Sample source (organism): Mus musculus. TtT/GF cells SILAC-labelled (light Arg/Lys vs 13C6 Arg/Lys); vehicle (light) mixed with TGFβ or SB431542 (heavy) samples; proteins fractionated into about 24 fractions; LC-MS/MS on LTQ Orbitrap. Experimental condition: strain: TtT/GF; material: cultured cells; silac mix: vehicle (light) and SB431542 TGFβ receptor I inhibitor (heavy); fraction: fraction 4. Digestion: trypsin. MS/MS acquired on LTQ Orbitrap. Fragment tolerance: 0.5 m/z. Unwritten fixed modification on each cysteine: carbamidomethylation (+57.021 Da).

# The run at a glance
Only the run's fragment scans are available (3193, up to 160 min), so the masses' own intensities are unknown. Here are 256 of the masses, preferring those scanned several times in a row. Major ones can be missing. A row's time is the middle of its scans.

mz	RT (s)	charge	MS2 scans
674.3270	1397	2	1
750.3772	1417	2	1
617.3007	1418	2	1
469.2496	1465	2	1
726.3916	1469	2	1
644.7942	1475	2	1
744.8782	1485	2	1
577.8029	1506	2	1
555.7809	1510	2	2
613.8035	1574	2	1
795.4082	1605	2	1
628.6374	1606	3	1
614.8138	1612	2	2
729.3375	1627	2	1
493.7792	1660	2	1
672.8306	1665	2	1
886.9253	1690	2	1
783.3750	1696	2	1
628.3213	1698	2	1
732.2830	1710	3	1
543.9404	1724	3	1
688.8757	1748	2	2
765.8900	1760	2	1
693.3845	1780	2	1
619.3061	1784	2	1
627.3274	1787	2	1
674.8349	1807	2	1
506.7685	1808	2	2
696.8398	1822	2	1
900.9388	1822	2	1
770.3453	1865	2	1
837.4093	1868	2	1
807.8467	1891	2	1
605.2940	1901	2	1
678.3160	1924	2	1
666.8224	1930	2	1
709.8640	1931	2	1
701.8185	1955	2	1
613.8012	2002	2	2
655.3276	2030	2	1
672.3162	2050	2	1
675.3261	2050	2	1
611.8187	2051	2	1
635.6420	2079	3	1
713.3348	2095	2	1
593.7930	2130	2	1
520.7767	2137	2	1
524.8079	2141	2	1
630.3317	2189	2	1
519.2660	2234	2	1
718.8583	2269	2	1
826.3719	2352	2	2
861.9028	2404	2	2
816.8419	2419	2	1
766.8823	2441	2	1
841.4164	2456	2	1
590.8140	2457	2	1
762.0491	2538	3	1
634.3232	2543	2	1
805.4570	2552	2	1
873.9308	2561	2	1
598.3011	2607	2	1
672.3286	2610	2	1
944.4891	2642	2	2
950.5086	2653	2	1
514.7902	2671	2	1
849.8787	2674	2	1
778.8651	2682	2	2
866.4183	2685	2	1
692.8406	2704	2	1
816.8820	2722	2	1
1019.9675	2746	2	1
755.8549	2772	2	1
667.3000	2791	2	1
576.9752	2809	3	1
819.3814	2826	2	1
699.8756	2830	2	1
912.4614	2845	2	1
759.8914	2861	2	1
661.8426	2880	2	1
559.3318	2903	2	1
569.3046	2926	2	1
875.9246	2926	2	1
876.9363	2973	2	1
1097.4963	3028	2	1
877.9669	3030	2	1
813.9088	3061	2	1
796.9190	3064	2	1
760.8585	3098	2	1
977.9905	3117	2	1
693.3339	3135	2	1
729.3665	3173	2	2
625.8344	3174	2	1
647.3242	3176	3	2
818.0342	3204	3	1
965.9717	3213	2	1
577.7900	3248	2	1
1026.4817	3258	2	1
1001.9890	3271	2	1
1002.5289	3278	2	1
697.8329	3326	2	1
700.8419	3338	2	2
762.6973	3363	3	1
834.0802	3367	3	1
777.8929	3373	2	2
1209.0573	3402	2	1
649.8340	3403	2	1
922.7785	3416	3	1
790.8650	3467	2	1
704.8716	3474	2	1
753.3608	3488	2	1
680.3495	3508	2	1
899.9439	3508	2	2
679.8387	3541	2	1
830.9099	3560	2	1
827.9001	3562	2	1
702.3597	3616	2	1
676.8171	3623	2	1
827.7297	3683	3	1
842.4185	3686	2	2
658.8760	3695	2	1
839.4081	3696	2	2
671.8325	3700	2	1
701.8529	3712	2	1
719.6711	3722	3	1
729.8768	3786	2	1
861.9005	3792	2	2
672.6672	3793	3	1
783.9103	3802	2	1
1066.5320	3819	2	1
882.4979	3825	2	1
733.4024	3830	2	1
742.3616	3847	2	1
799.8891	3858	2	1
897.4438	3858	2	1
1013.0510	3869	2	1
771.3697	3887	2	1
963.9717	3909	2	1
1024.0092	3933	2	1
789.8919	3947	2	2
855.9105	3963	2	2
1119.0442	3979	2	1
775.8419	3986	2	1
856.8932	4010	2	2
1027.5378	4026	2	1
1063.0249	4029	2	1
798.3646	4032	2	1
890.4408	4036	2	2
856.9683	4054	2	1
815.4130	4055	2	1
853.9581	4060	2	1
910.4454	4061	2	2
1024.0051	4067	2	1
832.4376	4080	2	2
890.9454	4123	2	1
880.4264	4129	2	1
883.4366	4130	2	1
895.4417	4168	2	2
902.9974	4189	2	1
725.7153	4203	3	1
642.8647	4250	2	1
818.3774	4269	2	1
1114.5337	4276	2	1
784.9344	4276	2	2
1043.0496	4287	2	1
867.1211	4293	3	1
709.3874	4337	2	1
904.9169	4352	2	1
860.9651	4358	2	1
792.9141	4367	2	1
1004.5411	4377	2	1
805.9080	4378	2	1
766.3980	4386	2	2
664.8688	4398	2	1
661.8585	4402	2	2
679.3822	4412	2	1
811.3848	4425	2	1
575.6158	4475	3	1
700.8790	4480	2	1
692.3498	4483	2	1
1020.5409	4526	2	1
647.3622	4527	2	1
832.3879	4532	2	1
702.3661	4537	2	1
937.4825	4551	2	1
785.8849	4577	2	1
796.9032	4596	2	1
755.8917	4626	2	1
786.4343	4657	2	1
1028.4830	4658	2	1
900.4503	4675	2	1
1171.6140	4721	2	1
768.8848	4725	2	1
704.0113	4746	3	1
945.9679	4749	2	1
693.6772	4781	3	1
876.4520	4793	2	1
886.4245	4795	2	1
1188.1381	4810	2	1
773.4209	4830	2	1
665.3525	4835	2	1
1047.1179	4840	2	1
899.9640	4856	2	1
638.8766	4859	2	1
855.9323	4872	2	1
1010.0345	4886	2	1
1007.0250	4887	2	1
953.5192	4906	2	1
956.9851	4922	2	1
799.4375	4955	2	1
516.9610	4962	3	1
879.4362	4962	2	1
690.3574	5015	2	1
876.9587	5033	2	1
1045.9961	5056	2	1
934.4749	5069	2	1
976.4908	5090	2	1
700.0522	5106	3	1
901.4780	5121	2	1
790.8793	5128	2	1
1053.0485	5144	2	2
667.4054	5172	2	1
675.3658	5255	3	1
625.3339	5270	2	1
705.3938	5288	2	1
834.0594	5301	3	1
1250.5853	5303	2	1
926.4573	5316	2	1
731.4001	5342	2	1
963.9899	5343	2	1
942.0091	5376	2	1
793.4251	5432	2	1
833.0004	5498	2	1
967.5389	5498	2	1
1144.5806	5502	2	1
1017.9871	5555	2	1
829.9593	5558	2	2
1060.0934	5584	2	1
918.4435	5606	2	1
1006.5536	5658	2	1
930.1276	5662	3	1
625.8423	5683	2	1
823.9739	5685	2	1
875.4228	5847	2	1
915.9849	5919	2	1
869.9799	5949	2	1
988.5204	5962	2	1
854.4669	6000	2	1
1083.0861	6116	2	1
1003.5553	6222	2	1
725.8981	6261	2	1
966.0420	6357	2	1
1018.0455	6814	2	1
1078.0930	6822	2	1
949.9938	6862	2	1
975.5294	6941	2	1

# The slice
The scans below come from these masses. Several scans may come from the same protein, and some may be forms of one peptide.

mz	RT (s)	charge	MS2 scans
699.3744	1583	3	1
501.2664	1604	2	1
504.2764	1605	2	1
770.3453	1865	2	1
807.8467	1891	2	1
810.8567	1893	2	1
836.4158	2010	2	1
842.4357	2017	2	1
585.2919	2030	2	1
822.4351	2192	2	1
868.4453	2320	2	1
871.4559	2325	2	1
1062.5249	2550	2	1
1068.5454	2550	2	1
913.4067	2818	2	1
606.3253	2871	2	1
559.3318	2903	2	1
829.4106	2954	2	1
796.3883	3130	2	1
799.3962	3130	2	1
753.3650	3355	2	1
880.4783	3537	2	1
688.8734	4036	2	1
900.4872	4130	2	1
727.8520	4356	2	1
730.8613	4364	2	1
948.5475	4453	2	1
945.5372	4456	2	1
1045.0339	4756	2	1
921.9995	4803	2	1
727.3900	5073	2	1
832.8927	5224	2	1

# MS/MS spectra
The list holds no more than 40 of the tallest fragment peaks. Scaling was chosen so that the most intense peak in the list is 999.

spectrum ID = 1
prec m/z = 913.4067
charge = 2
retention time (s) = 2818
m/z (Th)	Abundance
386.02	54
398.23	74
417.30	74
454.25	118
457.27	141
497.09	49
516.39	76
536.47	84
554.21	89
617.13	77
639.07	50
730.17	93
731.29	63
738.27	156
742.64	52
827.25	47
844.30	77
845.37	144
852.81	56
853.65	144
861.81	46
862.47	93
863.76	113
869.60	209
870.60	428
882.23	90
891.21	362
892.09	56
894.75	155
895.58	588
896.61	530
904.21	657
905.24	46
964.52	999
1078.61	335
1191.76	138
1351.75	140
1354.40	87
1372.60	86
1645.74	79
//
Assignments: 454.25 = y3 +CIR(+6.02); 738.27 = y6 +GNL; 964.52 = y8 +PE; 1078.61 = y9 +N; 1191.76 = y10 +L; 1351.75 = y11 +C; 862.47 = b7; 1372.60 = b12; 1645.74 = b14 +CI; 386.02 = b3-H2O; 457.27 = b4-H2O; 617.13 = b5-H2O; 844.30 = b7-H2O; 845.37 = b7-NH3; 904.21 = parent-H2O^2
Potential peptides:
- ECNACLNPEGNLCIR(+6.02), 99%
From: All-trans-retinol dehydrogenase [NAD(+)] ADH7 (Adh7, Q64437)

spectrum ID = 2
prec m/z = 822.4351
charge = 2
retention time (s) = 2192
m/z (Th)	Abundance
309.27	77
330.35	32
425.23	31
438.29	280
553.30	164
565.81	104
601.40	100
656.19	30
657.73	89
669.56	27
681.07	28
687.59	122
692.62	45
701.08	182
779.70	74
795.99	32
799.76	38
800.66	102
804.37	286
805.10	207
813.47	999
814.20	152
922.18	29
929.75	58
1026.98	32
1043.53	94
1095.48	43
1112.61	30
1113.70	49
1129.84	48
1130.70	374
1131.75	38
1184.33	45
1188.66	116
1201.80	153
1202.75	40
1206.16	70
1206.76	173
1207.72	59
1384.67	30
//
Assignments: 309.27 = y3 +GAR(+6.02); 438.29 = y4 +E; 553.30 = y5 +D; 687.59 = y6 +K(+6.02); 800.66 = y7 +L; 1043.53 = y9 +NE; 1130.70 = y10 +S; 565.81 = y10^2; 1201.80 = y11 +A; 330.35 = b3 +ELS; 601.40 = b6 +LAS; 1206.76 = b11; 669.56 = y6-H2O; 1112.61 = y10-H2O; 1113.70 = y10-NH3; 1384.67 = y13-NH3; 692.62 = y13-H2O^2; 425.23 = b4-H2O; 1188.66 = b11-H2O; 813.47 = parent-H2O^2; 1131.75 = y10 13C; 1202.75 = y11 13C; 1207.72 = b11 13C
Potential peptides:
- ELSLASNELK(+6.02)DEGAR(+6.02), 99%
From: Ribonuclease inhibitor (Rnh1, Q91VI7)

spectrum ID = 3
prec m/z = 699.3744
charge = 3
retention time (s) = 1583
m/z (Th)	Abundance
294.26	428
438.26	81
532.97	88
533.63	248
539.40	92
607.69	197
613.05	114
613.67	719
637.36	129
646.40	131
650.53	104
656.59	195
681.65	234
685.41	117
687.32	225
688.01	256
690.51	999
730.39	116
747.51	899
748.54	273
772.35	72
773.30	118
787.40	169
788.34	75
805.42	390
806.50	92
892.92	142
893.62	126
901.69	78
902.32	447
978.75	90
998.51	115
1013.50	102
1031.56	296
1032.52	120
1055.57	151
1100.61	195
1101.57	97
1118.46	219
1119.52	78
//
Assignments: 294.26 = y2 +IR(+6.02); 747.51 = y7; 978.75 = y9 +PK(+6.02); 533.63 = y10^2 +S; 646.40 = y12^2 +PE; 613.67 = y17^3; 656.59 = y18^3 +E; 637.36 = b5; 805.42 = b7 +PA; 1031.56 = b9 +PE; 1118.46 = b10 +S; 902.32 = b17^2; 787.40 = b7-H2O; 1013.50 = b9-H2O; 730.39 = y14^2 or y7-NH3; 748.54 = y7 13C; 806.50 = b7 13C; 1032.52 = b9 13C; 1119.52 = b10 13C
Potential peptides:
- EESR(+6.02)EPAPESPK(+6.02)PAGVEIR(+6.02), 99%
From: Dihydropyrimidinase-like 3 (Dpysl3, E9PWE8)

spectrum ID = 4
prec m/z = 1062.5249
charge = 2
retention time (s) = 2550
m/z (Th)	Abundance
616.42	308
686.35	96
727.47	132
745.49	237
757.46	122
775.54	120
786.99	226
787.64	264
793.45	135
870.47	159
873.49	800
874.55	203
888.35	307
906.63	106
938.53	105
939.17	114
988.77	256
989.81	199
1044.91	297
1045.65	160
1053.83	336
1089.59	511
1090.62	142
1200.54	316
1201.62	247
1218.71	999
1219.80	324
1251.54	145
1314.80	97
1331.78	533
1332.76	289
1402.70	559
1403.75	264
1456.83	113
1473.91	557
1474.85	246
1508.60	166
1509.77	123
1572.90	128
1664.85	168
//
Assignments: 616.42 = y6; 745.49 = y7 +E; 873.49 = y8 +K; 1089.59 = y10 +TD; 1218.71 = y11 +E; 1331.78 = y12 +I; 1402.70 = y13 +A; 1473.91 = y14 +A; 1572.90 = y15 +V; 786.99 = y15^2; 888.35 = y17^2 +SD; 938.53 = y18^2 +T; 793.45 = b8; 906.63 = b9 +I; 1251.54 = b12 +ETD; 1664.85 = b16; 727.47 = y7-H2O; 1314.80 = y12-NH3; 1456.83 = y14-NH3; 775.54 = b8-H2O; 1053.83 = parent-H2O^2; 874.55 = y8 13C; 1090.62 = y10 13C; 1219.80 = y11 13C; 1332.76 = y12 13C; 1403.75 = y13 13C; 1474.85 = y14 13C
Potential peptides:
- FTTSDVAAIETDKEGVQNAK, 99%
From: Hexokinase-1 (Hk1, P17710)

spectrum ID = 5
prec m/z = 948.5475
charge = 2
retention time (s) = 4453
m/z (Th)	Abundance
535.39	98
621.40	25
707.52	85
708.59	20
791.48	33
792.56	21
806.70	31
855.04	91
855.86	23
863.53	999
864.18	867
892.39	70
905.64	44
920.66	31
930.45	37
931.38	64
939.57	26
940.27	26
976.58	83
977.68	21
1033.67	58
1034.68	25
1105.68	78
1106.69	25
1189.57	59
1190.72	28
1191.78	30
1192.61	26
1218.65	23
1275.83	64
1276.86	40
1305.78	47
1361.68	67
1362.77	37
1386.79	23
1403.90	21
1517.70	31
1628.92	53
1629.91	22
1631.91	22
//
Assignments: 535.39 = y5; 707.52 = y7 +GD; 863.53 = y9 +GV; 976.58 = y10 +L; 1105.68 = y11 +E; 1275.83 = y13 +GL; 1403.90 = y14 +Q; 1628.92 = y16 +PQ; 621.40 = b6; 791.48 = b8 +GL; 920.66 = b9 +E; 1033.67 = b10 +L; 1189.57 = b12 +GV; 1361.68 = b14 +GD; 1517.70 = b16 +GV; 1386.79 = y14-NH3; 939.57 = parent-H2O^2; 708.59 = y7 13C; 792.56 = b8 13C; 977.68 = y10 13C; 1034.68 = b10 13C; 1106.69 = y11 13C; 1190.72 = b12 13C; 1276.86 = y13 13C; 1362.77 = b14 13C; 1629.91 = y16 13C
Potential peptides:
- LGPPQQGLELGVGDGVLLK(+6.02), 99%
From: DNA ligase 1 (Lig1, P37913)

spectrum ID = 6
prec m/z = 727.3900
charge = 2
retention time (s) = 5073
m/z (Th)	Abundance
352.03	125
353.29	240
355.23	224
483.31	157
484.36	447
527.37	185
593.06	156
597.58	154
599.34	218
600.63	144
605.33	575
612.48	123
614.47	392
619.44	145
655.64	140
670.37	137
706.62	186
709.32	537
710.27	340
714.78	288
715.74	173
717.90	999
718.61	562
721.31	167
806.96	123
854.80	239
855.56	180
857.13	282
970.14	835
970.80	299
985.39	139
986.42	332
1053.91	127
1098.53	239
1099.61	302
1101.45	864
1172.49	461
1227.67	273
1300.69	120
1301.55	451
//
Assignments: 353.29 = y3 +AEK(+6.02); 484.36 = y4 +M; 597.58 = y5 +I; 986.42 = y8 +MEE; 1099.61 = y9 +L; 1227.67 = y10 +Q; 614.47 = y10^2; 355.23 = b3 +LIQ; 599.34 = b5 +LM; 1101.45 = b9; 1172.49 = b10 +A; 1301.55 = b11 +E; 717.90 = parent-H2O^2
Potential peptides:
- LIQLMEEIMAEK(+6.02), 99%
From: Probable ATP-dependent RNA helicase DDX17 (Ddx17, Q501J6)

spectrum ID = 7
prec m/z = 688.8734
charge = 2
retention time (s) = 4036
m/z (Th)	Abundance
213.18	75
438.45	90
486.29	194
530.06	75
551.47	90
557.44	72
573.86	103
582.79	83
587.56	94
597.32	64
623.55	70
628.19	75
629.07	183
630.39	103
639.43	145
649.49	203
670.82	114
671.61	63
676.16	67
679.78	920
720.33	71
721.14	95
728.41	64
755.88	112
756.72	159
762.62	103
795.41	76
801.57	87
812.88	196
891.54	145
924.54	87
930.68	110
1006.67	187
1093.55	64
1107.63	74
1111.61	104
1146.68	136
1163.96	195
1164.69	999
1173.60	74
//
Assignments: 649.49 = y5; 762.62 = y6 +L; 1006.67 = y8 +DE; 1107.63 = y9 +T; 1164.69 = y10 +G; 582.79 = y10^2; 639.43 = y11^2 +L; 213.18 = b2 +VL; 728.41 = b7; 1111.61 = b10 +YGY; 1146.68 = y10-H2O; 573.86 = y10-H2O^2; 630.39 = y11-H2O^2; 597.32 = b6-H2O; 1093.55 = b10-H2O; 486.29 = b5 or y4; 891.54 = y7 or b8; 679.78 = parent-H2O^2
Potential peptides:
- VLGTDELYGYLK(+6.02), 99%
From: Casein kinase II subunit alpha' (Csnk2a2, O54833)

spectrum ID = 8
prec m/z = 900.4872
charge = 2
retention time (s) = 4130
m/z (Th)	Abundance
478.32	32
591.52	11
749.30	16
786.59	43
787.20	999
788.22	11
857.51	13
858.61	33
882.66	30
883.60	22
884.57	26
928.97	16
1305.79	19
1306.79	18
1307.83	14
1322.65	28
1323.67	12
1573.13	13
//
Assignments: 478.32 = y4; 591.52 = y5 +L; 787.20 = y14^2; 1322.65 = b12; 1323.67 = b12 13C
Potential peptides:
- NLPPQEQMISALPDIK(+6.02), 90%
From: Protein phosphatase 1G (Ppm1g, Q61074)

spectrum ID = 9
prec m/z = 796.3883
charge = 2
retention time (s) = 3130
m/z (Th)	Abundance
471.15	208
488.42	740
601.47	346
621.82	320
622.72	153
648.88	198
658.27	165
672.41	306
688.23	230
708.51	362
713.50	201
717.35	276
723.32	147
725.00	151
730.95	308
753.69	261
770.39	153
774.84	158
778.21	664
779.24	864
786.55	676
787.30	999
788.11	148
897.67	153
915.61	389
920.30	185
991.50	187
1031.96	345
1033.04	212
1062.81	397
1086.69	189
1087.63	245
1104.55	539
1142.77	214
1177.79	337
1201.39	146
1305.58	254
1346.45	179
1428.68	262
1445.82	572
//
Assignments: 488.42 = y4; 601.47 = y5 +L; 672.41 = y6 +A; 786.55 = y7 +N; 915.61 = y8 +E; 1062.81 = y9 +F; 1177.79 = y10 +D; 1305.58 = y11 +Q; 717.35 = y12^2 +Q; 920.30 = b8; 991.50 = b9 +A; 1104.55 = b10 +L; 1346.45 = b12 +NQ; 1445.82 = b13 +V; 897.67 = y8-H2O; 1086.69 = b10-H2O; 1087.63 = b10-NH3; 1428.68 = b13-NH3; 787.30 = parent-H2O^2
Potential peptides:
- ASQQDFENALNQVK, 99%
From: Enoyl-CoA delta isomerase 2 (Eci2, Q9WUR2)

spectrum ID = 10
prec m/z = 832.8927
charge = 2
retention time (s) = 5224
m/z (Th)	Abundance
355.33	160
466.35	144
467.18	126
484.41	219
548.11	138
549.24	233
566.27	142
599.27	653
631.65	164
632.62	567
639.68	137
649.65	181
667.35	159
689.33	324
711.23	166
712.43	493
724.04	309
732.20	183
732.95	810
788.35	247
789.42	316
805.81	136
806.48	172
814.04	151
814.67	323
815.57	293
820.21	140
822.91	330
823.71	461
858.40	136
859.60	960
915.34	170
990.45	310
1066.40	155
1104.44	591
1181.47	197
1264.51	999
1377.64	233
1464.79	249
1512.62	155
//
Assignments: 355.33 = y3 +MAK(+6.02); 484.41 = y4 +E; 599.27 = y5 +D; 712.43 = y6 +L; 859.60 = y7 +F; 990.45 = y8 +M; 1104.44 = y9 +N; 1264.51 = y10 +C; 632.62 = y10^2; 1377.64 = y11 +L; 689.33 = y11^2; 1464.79 = y12 +S; 732.95 = y12^2; 789.42 = y13^2 +L; 806.48 = b7; 1066.40 = b9 +FL; 1181.47 = b10 +D; 1512.62 = b13 +EMA; 466.35 = y4-H2O; 788.35 = b7-H2O; 823.71 = parent-H2O^2
Potential peptides:
- SLSLCNMFLDEMAK(+6.02), 99%
From: Nck-associated protein 1 (Nckap1, P28660)

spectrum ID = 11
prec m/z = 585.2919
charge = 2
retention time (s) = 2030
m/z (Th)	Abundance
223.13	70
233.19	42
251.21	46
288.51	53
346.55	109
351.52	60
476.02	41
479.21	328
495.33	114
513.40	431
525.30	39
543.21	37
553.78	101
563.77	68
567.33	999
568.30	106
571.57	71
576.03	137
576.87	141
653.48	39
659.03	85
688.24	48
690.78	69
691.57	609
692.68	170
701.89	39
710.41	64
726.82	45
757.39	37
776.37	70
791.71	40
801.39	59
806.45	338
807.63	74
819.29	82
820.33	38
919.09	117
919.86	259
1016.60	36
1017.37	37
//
Assignments: 691.57 = y6; 346.55 = y6^2; 806.45 = y7 +D; 251.21 = b2 +YS; 479.21 = b4 +LD; 819.29 = b7 +PEN; 1017.37 = b9 +PT; 233.19 = b2-H2O; 801.39 = b7-H2O; 223.13 = a2; 692.68 = y6 13C; 807.63 = y7 13C; 820.33 = b7 13C
Potential peptides:
- YSLDPENPTK(+6.02), 99%
From: Large ribosomal subunit protein uL22 (Rpl17, Q9CPR4)

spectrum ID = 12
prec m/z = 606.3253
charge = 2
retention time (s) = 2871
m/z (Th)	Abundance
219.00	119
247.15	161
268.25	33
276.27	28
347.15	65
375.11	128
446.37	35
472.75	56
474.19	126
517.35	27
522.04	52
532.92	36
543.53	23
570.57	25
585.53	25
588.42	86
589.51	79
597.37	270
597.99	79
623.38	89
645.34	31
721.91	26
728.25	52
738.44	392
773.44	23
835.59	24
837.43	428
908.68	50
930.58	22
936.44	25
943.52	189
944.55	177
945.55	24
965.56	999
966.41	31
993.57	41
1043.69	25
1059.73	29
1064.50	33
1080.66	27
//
Assignments: 623.38 = y5; 738.44 = y6 +D; 837.43 = y7 +V; 908.68 = y8 +A; 965.56 = y9 +G; 1064.50 = y10 +V; 532.92 = y10^2; 247.15 = b2 +FV; 375.11 = b4 +GA; 474.19 = b5 +V; 930.58 = b9; 1059.73 = b10 +E; 219.00 = a2; 276.27 = a3; 347.15 = a4; 597.37 = parent-H2O^2; 966.41 = y9 13C
Potential peptides:
- FVGAVDPIMEK(+6.02), 99%
From: Argininosuccinate lyase (Asl, Q91YI0)

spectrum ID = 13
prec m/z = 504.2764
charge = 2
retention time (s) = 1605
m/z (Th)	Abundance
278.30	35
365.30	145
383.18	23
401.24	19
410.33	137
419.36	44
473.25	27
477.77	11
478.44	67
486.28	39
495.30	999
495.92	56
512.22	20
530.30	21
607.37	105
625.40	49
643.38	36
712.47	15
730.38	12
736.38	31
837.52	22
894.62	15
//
Assignments: 278.30 = y2 +PR(+6.02); 365.30 = y3 +S; 478.44 = y4 +I; 607.37 = y5 +E; 736.38 = y6 +E; 837.52 = y7 +T; 419.36 = y7^2; 401.24 = b4; 530.30 = b5 +E; 643.38 = b6 +I; 730.38 = b7 +S; 410.33 = y7-H2O^2; 383.18 = b4-H2O; 512.22 = b5-H2O; 625.40 = b6-H2O; 712.47 = b7-H2O; 495.30 = parent-H2O^2
Potential peptides:
- LGTEEISPR(+6.02), 99%
From: Unconventional myosin-Ic (Myo1c, Q9WTI7)

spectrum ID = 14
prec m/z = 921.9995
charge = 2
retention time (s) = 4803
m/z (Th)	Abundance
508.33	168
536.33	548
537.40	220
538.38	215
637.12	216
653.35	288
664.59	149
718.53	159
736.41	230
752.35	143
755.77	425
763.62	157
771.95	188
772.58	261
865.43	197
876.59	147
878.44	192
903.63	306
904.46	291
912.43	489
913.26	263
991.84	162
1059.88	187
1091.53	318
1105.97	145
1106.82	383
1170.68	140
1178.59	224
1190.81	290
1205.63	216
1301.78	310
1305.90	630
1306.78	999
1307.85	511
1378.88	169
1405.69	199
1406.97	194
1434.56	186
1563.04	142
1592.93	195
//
Assignments: 653.35 = y5; 752.35 = y6 +V; 865.43 = y7 +L; 1301.78 = y11; 772.58 = y13^2 +EI; 878.44 = y15^2 +LV; 1091.53 = b10; 1190.81 = b11 +V; 1305.90 = b12 +D; 1563.04 = b14 +EQ; 1170.68 = y10-H2O; 763.62 = y13-H2O^2; 903.63 = b8-H2O
Potential peptides:
- SLVEIIEHGLVDEQQK(+6.02), 99%
From: Splicing factor 3B subunit 1 (Sf3b1, Q99NB9)

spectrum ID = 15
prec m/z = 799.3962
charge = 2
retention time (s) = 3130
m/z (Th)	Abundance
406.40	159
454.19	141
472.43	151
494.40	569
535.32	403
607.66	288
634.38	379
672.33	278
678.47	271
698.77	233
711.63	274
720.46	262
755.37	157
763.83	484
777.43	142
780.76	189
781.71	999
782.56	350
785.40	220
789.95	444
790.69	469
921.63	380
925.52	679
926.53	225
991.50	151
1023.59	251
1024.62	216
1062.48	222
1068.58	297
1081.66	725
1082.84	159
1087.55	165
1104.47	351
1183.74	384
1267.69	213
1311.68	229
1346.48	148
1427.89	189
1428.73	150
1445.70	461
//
Against scan 9, the neutral mass is about 6.02 Da heavier. Shared peaks include scan 9's b9, b10, b12 and b13. Moved by the same mass: scan 9's y4 to 494.40, y5 to 607.66, y6 to 678.47, y8 to 921.63, y9 to 1068.58.
Assignments: 494.40 = y4; 607.66 = y5 +L; 678.47 = y6 +A; 921.63 = y8 +EN; 1068.58 = y9 +F; 1183.74 = y10 +D; 1311.68 = y11 +Q; 720.46 = y12^2 +Q; 763.83 = y13^2 +S; 991.50 = b9; 1104.47 = b10 +L; 1346.48 = b12 +NQ; 1445.70 = b13 +V; 711.63 = y12-H2O^2; 1087.55 = b10-NH3; 790.69 = parent-H2O^2
Potential peptides:
- ASQQDFENALNQVK(+6.02), 99%
From: Enoyl-CoA delta isomerase 2 (Eci2, Q9WUR2)

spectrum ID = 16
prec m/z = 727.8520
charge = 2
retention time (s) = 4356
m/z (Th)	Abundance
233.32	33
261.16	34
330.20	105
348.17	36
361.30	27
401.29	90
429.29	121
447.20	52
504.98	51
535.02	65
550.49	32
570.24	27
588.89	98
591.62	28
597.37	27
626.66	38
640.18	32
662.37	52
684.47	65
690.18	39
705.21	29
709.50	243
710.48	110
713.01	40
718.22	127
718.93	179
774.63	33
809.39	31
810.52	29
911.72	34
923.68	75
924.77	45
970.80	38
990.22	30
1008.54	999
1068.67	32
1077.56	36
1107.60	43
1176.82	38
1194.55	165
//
Assignments: 550.49 = y5; 1008.54 = y9; 504.98 = y9^2; 1107.60 = y10 +V; 1194.55 = y11 +S; 261.16 = b2 +LF; 348.17 = b3 +S; 447.20 = b4 +V; 1077.56 = b10; 361.30 = y3-NH3; 588.89 = y11-H2O^2; 330.20 = b3-H2O; 429.29 = b4-H2O; 233.32 = a2; 718.93 = parent-H2O^2
Potential peptides:
- LFSVPDFVGDACK, 99%
From: Major vault protein (Mvp, Q9EQK5)

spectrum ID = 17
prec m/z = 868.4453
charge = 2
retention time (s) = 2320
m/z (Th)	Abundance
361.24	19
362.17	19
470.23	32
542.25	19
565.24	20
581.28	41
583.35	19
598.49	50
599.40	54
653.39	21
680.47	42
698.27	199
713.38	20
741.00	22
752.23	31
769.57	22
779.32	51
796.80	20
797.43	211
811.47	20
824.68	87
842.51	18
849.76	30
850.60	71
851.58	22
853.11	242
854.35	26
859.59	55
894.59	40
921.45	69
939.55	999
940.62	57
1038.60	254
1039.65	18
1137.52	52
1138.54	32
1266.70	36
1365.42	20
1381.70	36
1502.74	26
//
Assignments: 598.49 = y5; 713.38 = y6 +D; 842.51 = y7 +E; 939.55 = y8 +P; 1038.60 = y9 +V; 1137.52 = y10 +V; 1381.70 = y12 +DE; 741.00 = y13^2 +V; 599.40 = b6; 698.27 = b7 +V; 797.43 = b8 +V; 894.59 = b9 +P; 1502.74 = b14; 921.45 = y8-H2O; 680.47 = b7-H2O; 779.32 = b8-H2O; 769.57 = a8; 859.59 = parent-H2O^2; 940.62 = y8 13C; 1039.65 = y9 13C
Potential peptides:
- VGVVDEVVPEDQVHSK, 99%
From: Enoyl-CoA delta isomerase 1, mitochondrial (Eci1, P42125)

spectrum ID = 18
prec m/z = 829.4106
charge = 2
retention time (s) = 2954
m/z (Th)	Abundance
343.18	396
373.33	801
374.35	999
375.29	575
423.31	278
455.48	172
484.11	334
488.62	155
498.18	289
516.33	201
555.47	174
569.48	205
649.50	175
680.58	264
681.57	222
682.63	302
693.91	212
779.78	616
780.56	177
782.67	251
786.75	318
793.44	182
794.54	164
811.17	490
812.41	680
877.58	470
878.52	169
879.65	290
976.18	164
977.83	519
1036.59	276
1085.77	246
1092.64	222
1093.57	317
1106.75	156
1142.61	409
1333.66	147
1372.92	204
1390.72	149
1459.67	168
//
Assignments: 782.67 = y7; 1085.77 = y10 +SSE; 1142.61 = y11 +G; 693.91 = y13^2 +ML; 516.33 = b5; 1390.72 = b14; 649.50 = y6-H2O; 555.47 = b6-H2O; 1372.92 = b14-H2O; 1459.67 = b15-H2O; 488.62 = a5
Potential peptides:
- SLAMLGSSEDNTALSR(+6.02), 90%
From: Sorting nexin-1 (Snx1, Q9WV80)

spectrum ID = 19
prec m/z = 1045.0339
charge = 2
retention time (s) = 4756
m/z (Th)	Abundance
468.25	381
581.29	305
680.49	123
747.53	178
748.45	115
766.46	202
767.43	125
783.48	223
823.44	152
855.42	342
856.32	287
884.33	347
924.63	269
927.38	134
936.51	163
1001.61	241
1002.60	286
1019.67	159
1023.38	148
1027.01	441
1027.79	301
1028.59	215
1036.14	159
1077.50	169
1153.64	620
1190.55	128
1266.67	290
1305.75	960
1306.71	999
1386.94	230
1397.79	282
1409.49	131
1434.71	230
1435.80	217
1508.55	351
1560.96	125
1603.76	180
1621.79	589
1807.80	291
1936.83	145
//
Assignments: 468.25 = y3 +WEK(+6.02); 581.29 = y4 +L; 680.49 = y5 +V; 924.63 = y7 +DE; 1153.64 = y9 +TQ; 1266.67 = y10 +L; 1397.79 = y11 +M; 1560.96 = y12 +Y; 823.44 = b8; 936.51 = b9 +L; 1409.49 = b13; 1508.55 = b14 +V; 1621.79 = b15 +L; 1807.80 = b16 +W; 1936.83 = b17 +E; 1019.67 = b10-H2O; 1603.76 = b15-H2O; 1036.14 = parent-H2O^2
Potential peptides:
- AVIGSTYMLTQDEVLWEK(+6.02), 99%
From: Major vault protein (Mvp, Q9EQK5)

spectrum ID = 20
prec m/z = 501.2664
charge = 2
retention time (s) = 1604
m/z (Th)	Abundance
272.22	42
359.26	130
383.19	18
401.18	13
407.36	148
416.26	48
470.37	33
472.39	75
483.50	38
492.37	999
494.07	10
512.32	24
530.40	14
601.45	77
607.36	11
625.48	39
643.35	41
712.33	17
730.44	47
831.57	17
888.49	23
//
Against scan 13, the neutral mass is about 6.02 Da lighter. Shared peaks include scan 13's b4, b5 and b6. Shifted by that mass, divided by the ion's charge: scan 13's y3 to 359.26, y4 to 472.39, y5 to 601.45, y7^2 to 416.26.
Assignments: 359.26 = y3 +SPR; 472.39 = y4 +I; 601.45 = y5 +E; 416.26 = y7^2 +TE; 888.49 = y8 +G; 401.18 = b4; 530.40 = b5 +E; 643.35 = b6 +I; 407.36 = y7-H2O^2; 512.32 = b5-H2O; 625.48 = b6-H2O; 492.37 = parent-H2O^2
Potential peptides:
- LGTEEISPR, 99%
From: Unconventional myosin-Ic (Myo1c, Q9WTI7)

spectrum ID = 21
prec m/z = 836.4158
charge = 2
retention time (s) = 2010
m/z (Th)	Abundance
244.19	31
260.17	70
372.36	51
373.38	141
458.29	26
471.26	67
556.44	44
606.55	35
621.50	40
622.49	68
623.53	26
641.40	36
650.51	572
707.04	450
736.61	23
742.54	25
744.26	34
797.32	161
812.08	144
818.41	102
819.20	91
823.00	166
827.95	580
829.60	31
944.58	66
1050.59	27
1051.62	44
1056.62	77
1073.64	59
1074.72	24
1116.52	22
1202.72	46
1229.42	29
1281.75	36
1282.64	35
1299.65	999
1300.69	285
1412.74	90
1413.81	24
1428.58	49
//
Assignments: 244.19 = y2 +PK; 372.36 = y3 +K; 556.44 = y5 +LA; 742.54 = y7 +GE; 829.60 = y8 +S; 944.58 = y9 +D; 1073.64 = y10 +E; 1202.72 = y11 +E; 1299.65 = y12 +P; 650.51 = y12^2; 1412.74 = y13 +L; 707.04 = y13^2; 260.17 = b2 +CV; 373.38 = b3 +L; 1116.52 = b10; 1428.58 = b13 +LAK; 1056.62 = y10-NH3; 1281.75 = y12-H2O; 641.40 = y12-H2O^2; 1074.72 = y10 13C; 1413.81 = y13 13C
Potential peptides:
- CVLPEEDSGELAKPK, 99%
From: Serine-threonine kinase receptor-associated protein (Strap, Q9Z1Z2)

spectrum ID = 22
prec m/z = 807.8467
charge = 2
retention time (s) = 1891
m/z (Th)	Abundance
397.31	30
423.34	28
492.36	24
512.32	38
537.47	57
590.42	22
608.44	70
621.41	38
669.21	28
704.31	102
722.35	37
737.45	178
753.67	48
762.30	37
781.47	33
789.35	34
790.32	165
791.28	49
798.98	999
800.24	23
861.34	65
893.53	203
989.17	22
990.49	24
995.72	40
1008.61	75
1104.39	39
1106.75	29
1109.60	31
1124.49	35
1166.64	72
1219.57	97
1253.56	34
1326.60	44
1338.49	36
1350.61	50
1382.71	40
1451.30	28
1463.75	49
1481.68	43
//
Assignments: 423.34 = y3 +YIK; 537.47 = y4 +N; 608.44 = y5 +A; 737.45 = y6 +E; 893.53 = y8 +GV; 1008.61 = y9 +D; 1109.60 = y10 +T; 1166.64 = y11 +G; 1326.60 = y12 +C; 722.35 = b6; 590.42 = y5-H2O; 704.31 = b6-H2O; 762.30 = b7-NH3; 861.34 = b8-NH3; 1338.49 = b12-NH3; 798.98 = parent-H2O^2
Potential peptides:
- QCCGTDGVEANYIK, 99%
From: Splicing factor 3B subunit 1 (Sf3b1, Q99NB9)

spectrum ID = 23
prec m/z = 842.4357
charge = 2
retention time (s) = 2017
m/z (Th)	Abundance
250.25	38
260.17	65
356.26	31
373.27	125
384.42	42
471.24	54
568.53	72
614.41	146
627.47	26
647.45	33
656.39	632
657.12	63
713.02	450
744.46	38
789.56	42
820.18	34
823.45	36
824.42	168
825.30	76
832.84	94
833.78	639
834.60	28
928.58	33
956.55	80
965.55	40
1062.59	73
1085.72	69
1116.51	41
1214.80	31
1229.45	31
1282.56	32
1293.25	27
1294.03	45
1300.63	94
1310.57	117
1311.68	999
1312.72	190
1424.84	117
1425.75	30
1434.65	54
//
Relative to scan 21, this peptide measures about 12.04 Da heavier. Recurring here: that scan's b2, b3 and b10. Moved by the same mass: scan 21's y3 to 384.42, y5 to 568.53, y9 to 956.55, y10 to 1085.72, y11 to 1214.80.
Assignments: 250.25 = y2 +PK(+6.02); 384.42 = y3 +K(+6.02); 568.53 = y5 +LA; 956.55 = y9; 1085.72 = y10 +E; 1214.80 = y11 +E; 1311.68 = y12 +P; 656.39 = y12^2; 1424.84 = y13 +L; 713.02 = y13^2; 260.17 = b2 +CV; 373.27 = b3 +L; 1116.51 = b10; 1229.45 = b11 +L; 1300.63 = b12 +A; 1434.65 = b13 +K(+6.02); 824.42 = y8-NH3; 647.45 = y12-H2O^2; 356.26 = b3-NH3; 1282.56 = b12-H2O; 833.78 = parent-H2O^2; 1312.72 = y12 13C; 1425.75 = y13 13C
Potential peptides:
- CVLPEEDSGELAK(+6.02)PK(+6.02), 99%
From: Serine-threonine kinase receptor-associated protein (Strap, Q9Z1Z2)

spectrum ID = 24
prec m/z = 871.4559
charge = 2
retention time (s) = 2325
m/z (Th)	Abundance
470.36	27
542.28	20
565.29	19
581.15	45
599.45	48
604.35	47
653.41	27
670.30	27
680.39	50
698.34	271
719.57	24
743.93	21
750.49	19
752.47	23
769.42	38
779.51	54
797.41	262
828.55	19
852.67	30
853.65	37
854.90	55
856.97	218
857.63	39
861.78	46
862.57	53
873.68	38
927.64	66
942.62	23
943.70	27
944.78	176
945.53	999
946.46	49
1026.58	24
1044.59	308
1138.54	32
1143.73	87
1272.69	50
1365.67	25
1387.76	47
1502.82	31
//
Relative to scan 17, this peptide measures about 6.02 Da heavier. Recurring here: that scan's b6, b7, b8 and b14. Shifted by that mass: that scan's y5 to 604.35, y6 to 719.57, y8 to 945.53, y9 to 1044.59, y10 to 1143.73.
Assignments: 604.35 = y5; 719.57 = y6 +D; 945.53 = y8 +PE; 1044.59 = y9 +V; 1143.73 = y10 +V; 1272.69 = y11 +E; 1387.76 = y12 +D; 743.93 = y13^2 +V; 470.36 = b5; 599.45 = b6 +E; 698.34 = b7 +V; 797.41 = b8 +V; 1138.54 = b11 +PED; 1365.67 = b13 +QV; 1502.82 = b14 +H; 927.64 = y8-H2O; 1026.58 = y9-H2O; 581.15 = b6-H2O; 680.39 = b7-H2O; 779.51 = b8-H2O; 670.30 = a7; 769.42 = a8; 862.57 = parent-H2O^2; 946.46 = y8 13C
Potential peptides:
- VGVVDEVVPEDQVHSK(+6.02), 99%
From: Enoyl-CoA delta isomerase 1, mitochondrial (Eci1, P42125)

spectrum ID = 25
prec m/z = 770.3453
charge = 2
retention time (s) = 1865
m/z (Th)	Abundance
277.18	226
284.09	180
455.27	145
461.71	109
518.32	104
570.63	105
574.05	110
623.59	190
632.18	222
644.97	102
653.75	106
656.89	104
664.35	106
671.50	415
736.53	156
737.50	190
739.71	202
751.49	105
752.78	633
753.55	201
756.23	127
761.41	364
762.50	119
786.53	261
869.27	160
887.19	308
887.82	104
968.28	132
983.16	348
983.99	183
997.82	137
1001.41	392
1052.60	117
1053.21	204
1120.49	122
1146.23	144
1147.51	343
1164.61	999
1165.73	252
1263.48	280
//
Assignments: 455.27 = y3 +NCR(+6.02); 671.50 = y5 +TD; 786.53 = y6 +D; 887.19 = y7 +T; 1001.41 = y8 +N; 1164.61 = y9 +Y; 1263.48 = y10 +V; 277.18 = b2 +LY; 1147.51 = y9-NH3; 736.53 = b6-H2O; 737.50 = b6-NH3; 869.27 = b7 or y7-H2O; 761.41 = parent-H2O^2; 1165.73 = y9 13C
Potential peptides:
- LYVYNTDTDNCR(+6.02), 99%
From: Golgi reassembly-stacking protein 2 (Gorasp2, Q99JX3)

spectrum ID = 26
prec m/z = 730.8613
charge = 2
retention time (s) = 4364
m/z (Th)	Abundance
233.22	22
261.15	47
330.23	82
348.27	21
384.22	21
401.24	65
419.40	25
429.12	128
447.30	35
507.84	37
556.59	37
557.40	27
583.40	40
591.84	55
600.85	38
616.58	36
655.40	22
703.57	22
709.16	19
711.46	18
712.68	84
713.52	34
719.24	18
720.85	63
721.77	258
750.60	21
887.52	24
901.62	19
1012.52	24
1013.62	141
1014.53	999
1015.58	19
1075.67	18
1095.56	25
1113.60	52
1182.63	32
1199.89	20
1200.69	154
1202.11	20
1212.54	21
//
Against scan 16, the neutral mass is about 6.02 Da heavier. Recurring here: that scan's b2, b3 and b4. Moved by the same mass, divided by the ion's charge: that scan's y9 to 1014.53, y9^2 to 507.84, y10 to 1113.60, y11 to 1200.69.
Assignments: 384.22 = y3 +ACK(+6.02); 655.40 = y6 +VGD; 1014.53 = y9 +PDF; 507.84 = y9^2; 1113.60 = y10 +V; 1200.69 = y11 +S; 600.85 = y11^2; 261.15 = b2 +LF; 348.27 = b3 +S; 447.30 = b4 +V; 1095.56 = y10-H2O; 1182.63 = y11-H2O; 591.84 = y11-H2O^2; 330.23 = b3-H2O; 429.12 = b4-H2O; 887.52 = b8-H2O; 233.22 = a2; 419.40 = a4; 721.77 = parent-H2O^2; 1015.58 = y9 13C
Potential peptides:
- LFSVPDFVGDACK(+6.02), 99%
From: Major vault protein (Mvp, Q9EQK5)

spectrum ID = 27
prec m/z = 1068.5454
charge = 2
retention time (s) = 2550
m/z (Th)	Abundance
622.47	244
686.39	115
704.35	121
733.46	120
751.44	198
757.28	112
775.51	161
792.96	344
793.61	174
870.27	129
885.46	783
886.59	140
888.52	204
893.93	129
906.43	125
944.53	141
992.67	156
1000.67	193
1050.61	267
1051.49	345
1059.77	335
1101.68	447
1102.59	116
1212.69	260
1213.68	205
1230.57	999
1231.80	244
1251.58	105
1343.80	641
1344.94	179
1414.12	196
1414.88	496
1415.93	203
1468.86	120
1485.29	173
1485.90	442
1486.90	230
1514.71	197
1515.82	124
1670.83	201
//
Compared with scan 4, the neutral mass is about 12.04 Da heavier. The peaks in common include that scan's b9 and b12. Shifted by that mass: that scan's y8 to 885.46, y10 to 1101.68, y11 to 1230.57, y12 to 1343.80, y13 to 1414.88.
Assignments: 622.47 = y6; 751.44 = y7 +E; 885.46 = y8 +K(+6.02); 1000.67 = y9 +D; 1101.68 = y10 +T; 1230.57 = y11 +E; 1343.80 = y12 +I; 1414.88 = y13 +A; 1485.90 = y14 +A; 792.96 = y15^2 +V; 944.53 = y18^2 +TSD; 906.43 = b9; 1251.58 = b12 +ETD; 1514.71 = b14 +K(+6.02)E; 1670.83 = b16 +GV; 992.67 = b19^2 +QNA; 733.46 = y7-H2O; 1212.69 = y11-H2O; 1468.86 = y14-NH3; 704.35 = b7-H2O; 775.51 = b8-H2O; 888.52 = b9-H2O; 1059.77 = parent-H2O^2; 886.59 = y8 13C; 1102.59 = y10 13C; 1344.94 = y12 13C; 1415.93 = y13 13C; 1486.90 = y14 13C; 1515.82 = b14 13C
Potential peptides:
- FTTSDVAAIETDK(+6.02)EGVQNAK(+6.02), 99%
From: Hexokinase-1 (Hk1, P17710)

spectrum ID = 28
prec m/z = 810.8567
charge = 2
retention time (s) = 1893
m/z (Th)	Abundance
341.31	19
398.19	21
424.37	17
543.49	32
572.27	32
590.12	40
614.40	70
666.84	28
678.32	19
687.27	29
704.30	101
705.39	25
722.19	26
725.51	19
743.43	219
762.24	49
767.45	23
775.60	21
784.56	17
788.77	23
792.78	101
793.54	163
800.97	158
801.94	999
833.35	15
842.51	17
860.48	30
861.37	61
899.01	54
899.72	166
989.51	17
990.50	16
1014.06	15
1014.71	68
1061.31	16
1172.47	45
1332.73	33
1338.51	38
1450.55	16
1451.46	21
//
Relative to scan 22, the neutral mass is about 6.02 Da heavier. Shared peaks include that scan's b6. Shifted by that mass: that scan's y4 to 543.49, y5 to 614.40, y6 to 743.43, y8 to 899.72, y9 to 1014.71.
Assignments: 543.49 = y4; 614.40 = y5 +A; 743.43 = y6 +E; 899.72 = y8 +GV; 1014.71 = y9 +D; 1172.47 = y11 +GT; 1332.73 = y12 +C; 666.84 = y12^2; 722.19 = b6; 590.12 = b5-NH3; 704.30 = b6-H2O; 762.24 = b7-NH3; 860.48 = b8-H2O; 861.37 = b8-NH3; 1338.51 = b12-NH3; 1451.46 = b13-NH3; 801.94 = parent-H2O^2
Potential peptides:
- QCCGTDGVEANYIK(+6.02), 99%
From: Splicing factor 3B subunit 1 (Sf3b1, Q99NB9)

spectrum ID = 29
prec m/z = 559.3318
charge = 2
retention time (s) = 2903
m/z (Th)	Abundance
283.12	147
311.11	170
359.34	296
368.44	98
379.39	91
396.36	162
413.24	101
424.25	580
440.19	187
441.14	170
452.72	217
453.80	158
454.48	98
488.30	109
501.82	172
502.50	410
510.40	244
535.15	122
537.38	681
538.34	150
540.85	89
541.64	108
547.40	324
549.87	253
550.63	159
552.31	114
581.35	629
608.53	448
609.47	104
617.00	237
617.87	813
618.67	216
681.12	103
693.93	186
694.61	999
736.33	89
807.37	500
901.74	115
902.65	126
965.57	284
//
Assignments: 510.40 = y4; 581.35 = y5 +A; 694.61 = y6 +L; 807.37 = y7 +I; 502.50 = y9^2 +PV; 311.11 = b4; 424.25 = b5 +I; 537.38 = b6 +L; 608.53 = b7 +A; 965.57 = b10 +DEI; 283.12 = a4; 538.34 = b6 13C; 609.47 = b7 13C
Potential peptides:
- GGPVILADEIK(+6.02), 99%
From: Arfaptin-1 (Arfip1, G5E8V9)

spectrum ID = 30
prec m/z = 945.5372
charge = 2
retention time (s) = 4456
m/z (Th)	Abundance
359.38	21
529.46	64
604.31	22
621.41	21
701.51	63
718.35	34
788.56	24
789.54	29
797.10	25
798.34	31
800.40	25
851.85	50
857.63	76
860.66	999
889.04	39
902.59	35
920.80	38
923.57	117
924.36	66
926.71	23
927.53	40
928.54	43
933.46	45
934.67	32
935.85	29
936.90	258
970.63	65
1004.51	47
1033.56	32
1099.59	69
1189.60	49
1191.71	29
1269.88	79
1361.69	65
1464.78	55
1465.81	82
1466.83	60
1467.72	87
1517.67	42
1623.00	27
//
Against scan 5, the neutral mass is about 6.02 Da lighter. Recurring here: that scan's b6, b10, b12, b14 and b16. Moved by the same mass: scan 5's y5 to 529.46, y7 to 701.51, y9 to 857.63, y10 to 970.63, y11 to 1099.59.
Assignments: 529.46 = y5; 701.51 = y7 +GD; 800.40 = y8 +V; 857.63 = y9 +G; 970.63 = y10 +L; 1099.59 = y11 +E; 1269.88 = y13 +GL; 1623.00 = y16 +PQQ; 860.66 = y17^2 +P; 889.04 = y18^2 +G; 621.41 = b6; 1033.56 = b10; 1189.60 = b12 +GV; 1361.69 = b14 +GD; 1517.67 = b16 +GV; 604.31 = b6-NH3; 902.59 = b9-H2O; 936.90 = parent-H2O^2
Potential peptides:
- LGPPQQGLELGVGDGVLLK, 99%
From: DNA ligase 1 (Lig1, P37913)

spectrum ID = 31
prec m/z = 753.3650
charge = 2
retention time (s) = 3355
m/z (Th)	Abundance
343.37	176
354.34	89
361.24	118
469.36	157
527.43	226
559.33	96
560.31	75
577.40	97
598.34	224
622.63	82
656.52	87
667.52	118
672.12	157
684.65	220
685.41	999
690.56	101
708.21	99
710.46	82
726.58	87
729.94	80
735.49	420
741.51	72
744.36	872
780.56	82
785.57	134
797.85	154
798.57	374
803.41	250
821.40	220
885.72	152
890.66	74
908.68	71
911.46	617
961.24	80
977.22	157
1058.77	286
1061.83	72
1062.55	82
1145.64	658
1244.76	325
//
Assignments: 354.34 = y4; 469.36 = y5 +D; 598.34 = y6 +E; 685.41 = y7 +S; 343.37 = y7^2; 798.57 = y8 +L; 911.46 = y9 +L; 1058.77 = y10 +F; 1145.64 = y11 +S; 1244.76 = y12 +V; 361.24 = b3 +CTV; 821.40 = b7; 908.68 = b8 +S; 577.40 = b5-H2O; 803.41 = b7-H2O; 890.66 = b8-H2O; 744.36 = parent-H2O^2
Potential peptides:
- CTVSFLLSEDGSGK(+6.02), 99%
From: Hexokinase-1 (Hk1, P17710)

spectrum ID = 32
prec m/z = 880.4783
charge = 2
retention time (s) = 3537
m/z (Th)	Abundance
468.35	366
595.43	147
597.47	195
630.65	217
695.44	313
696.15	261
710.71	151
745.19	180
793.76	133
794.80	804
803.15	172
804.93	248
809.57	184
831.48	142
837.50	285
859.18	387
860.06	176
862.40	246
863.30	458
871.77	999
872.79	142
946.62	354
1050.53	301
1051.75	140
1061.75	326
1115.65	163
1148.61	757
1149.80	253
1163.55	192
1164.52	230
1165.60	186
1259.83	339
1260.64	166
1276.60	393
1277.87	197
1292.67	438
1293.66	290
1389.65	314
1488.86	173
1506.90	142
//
Assignments: 468.35 = y4; 597.47 = y5 +E; 809.57 = y7 +VI; 946.62 = y8 +H; 1061.75 = y9 +D; 1148.61 = y10 +S; 1276.60 = y11 +Q; 1389.65 = y12 +L; 695.44 = y12^2; 1488.86 = y13 +V; 794.80 = y14^2 +V; 1050.53 = b10; 1163.55 = b11 +I; 1292.67 = b12 +E; 1506.90 = b14 +TL; 595.43 = b6-NH3; 745.19 = y13^2 or b14-H2O^2; 871.77 = parent-H2O^2; 1149.80 = y10 13C; 1293.66 = b12 13C
Potential peptides:
- GDVVLQSDHVIETLTK(+6.02), 99%
From: Unconventional myosin-Ic (Myo1c, Q9WTI7)

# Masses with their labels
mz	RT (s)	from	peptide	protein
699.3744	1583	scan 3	EESR(+6.02)EPAPESPK(+6.02)PAGVEIR(+6.02)	Dpysl3
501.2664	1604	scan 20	LGTEEISPR	Myo1c
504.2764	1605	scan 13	LGTEEISPR(+6.02)	Myo1c
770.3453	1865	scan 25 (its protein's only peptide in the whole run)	LYVYNTDTDNCR(+6.02)	Gorasp2 (rests on one peptide)
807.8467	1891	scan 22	QCCGTDGVEANYIK	Sf3b1
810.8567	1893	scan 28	QCCGTDGVEANYIK(+6.02)	Sf3b1
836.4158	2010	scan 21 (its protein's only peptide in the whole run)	CVLPEEDSGELAKPK	Strap (rests on one peptide)
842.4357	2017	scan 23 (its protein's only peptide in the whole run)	CVLPEEDSGELAK(+6.02)PK(+6.02)	Strap (rests on one peptide)
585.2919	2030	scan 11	YSLDPENPTK(+6.02)	Rpl17
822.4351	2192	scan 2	ELSLASNELK(+6.02)DEGAR(+6.02)	Rnh1
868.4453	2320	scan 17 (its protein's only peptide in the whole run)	VGVVDEVVPEDQVHSK	Eci1 (rests on one peptide)
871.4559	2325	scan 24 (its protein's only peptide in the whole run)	VGVVDEVVPEDQVHSK(+6.02)	Eci1 (rests on one peptide)
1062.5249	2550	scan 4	FTTSDVAAIETDKEGVQNAK	Hk1
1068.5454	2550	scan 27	FTTSDVAAIETDK(+6.02)EGVQNAK(+6.02)	Hk1
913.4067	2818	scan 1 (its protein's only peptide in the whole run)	ECNACLNPEGNLCIR(+6.02)	Adh7 (rests on one peptide)
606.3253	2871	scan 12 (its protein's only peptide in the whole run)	FVGAVDPIMEK(+6.02)	Asl (rests on one peptide)
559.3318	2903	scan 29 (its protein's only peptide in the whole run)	GGPVILADEIK(+6.02)	Arfip1 (rests on one peptide)
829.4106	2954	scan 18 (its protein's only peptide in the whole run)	SLAMLGSSEDNTALSR(+6.02)	Snx1 (rests on one peptide)
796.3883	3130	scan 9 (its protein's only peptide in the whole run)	ASQQDFENALNQVK	Eci2 (rests on one peptide)
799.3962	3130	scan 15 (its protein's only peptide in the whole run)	ASQQDFENALNQVK(+6.02)	Eci2 (rests on one peptide)
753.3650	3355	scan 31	CTVSFLLSEDGSGK(+6.02)	Hk1
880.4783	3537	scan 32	GDVVLQSDHVIETLTK(+6.02)	Myo1c
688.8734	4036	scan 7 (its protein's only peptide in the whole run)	VLGTDELYGYLK(+6.02)	Csnk2a2 (rests on one peptide)
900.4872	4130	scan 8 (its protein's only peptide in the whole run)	NLPPQEQMISALPDIK(+6.02)	Ppm1g (rests on one peptide)
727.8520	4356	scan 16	LFSVPDFVGDACK	Mvp
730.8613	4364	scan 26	LFSVPDFVGDACK(+6.02)	Mvp
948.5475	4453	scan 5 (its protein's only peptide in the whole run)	LGPPQQGLELGVGDGVLLK(+6.02)	Lig1 (rests on one peptide)
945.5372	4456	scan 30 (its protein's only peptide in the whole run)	LGPPQQGLELGVGDGVLLK	Lig1 (rests on one peptide)
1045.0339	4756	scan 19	AVIGSTYMLTQDEVLWEK(+6.02)	Mvp
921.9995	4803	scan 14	SLVEIIEHGLVDEQQK(+6.02)	Sf3b1
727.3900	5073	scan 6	LIQLMEEIMAEK(+6.02)	Ddx17
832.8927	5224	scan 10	SLSLCNMFLDEMAK(+6.02)	Nckap1

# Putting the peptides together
- Scans 4, 27 and 31: 2 peptides of Hexokinase-1 (Hk1, P17710). These scans cover residues 390-409 and 942-955 of its 974 residues.
- Scans 13, 20 and 32: 2 peptides of Unconventional myosin-Ic (Myo1c, Q9WTI7). These scans cover residues 901-909 and 990-1005 of its 1063 residues.
- Scans 14, 22 and 28: 2 peptides of Splicing factor 3B subunit 1 (Sf3b1, Q99NB9). These scans cover residues 685-700 and 794-807 of its 1304 residues.
- Scans 16, 19 and 26: 2 peptides of Major vault protein (Mvp, Q9EQK5). These scans cover residues 400-417 and 561-573 of its 861 residues.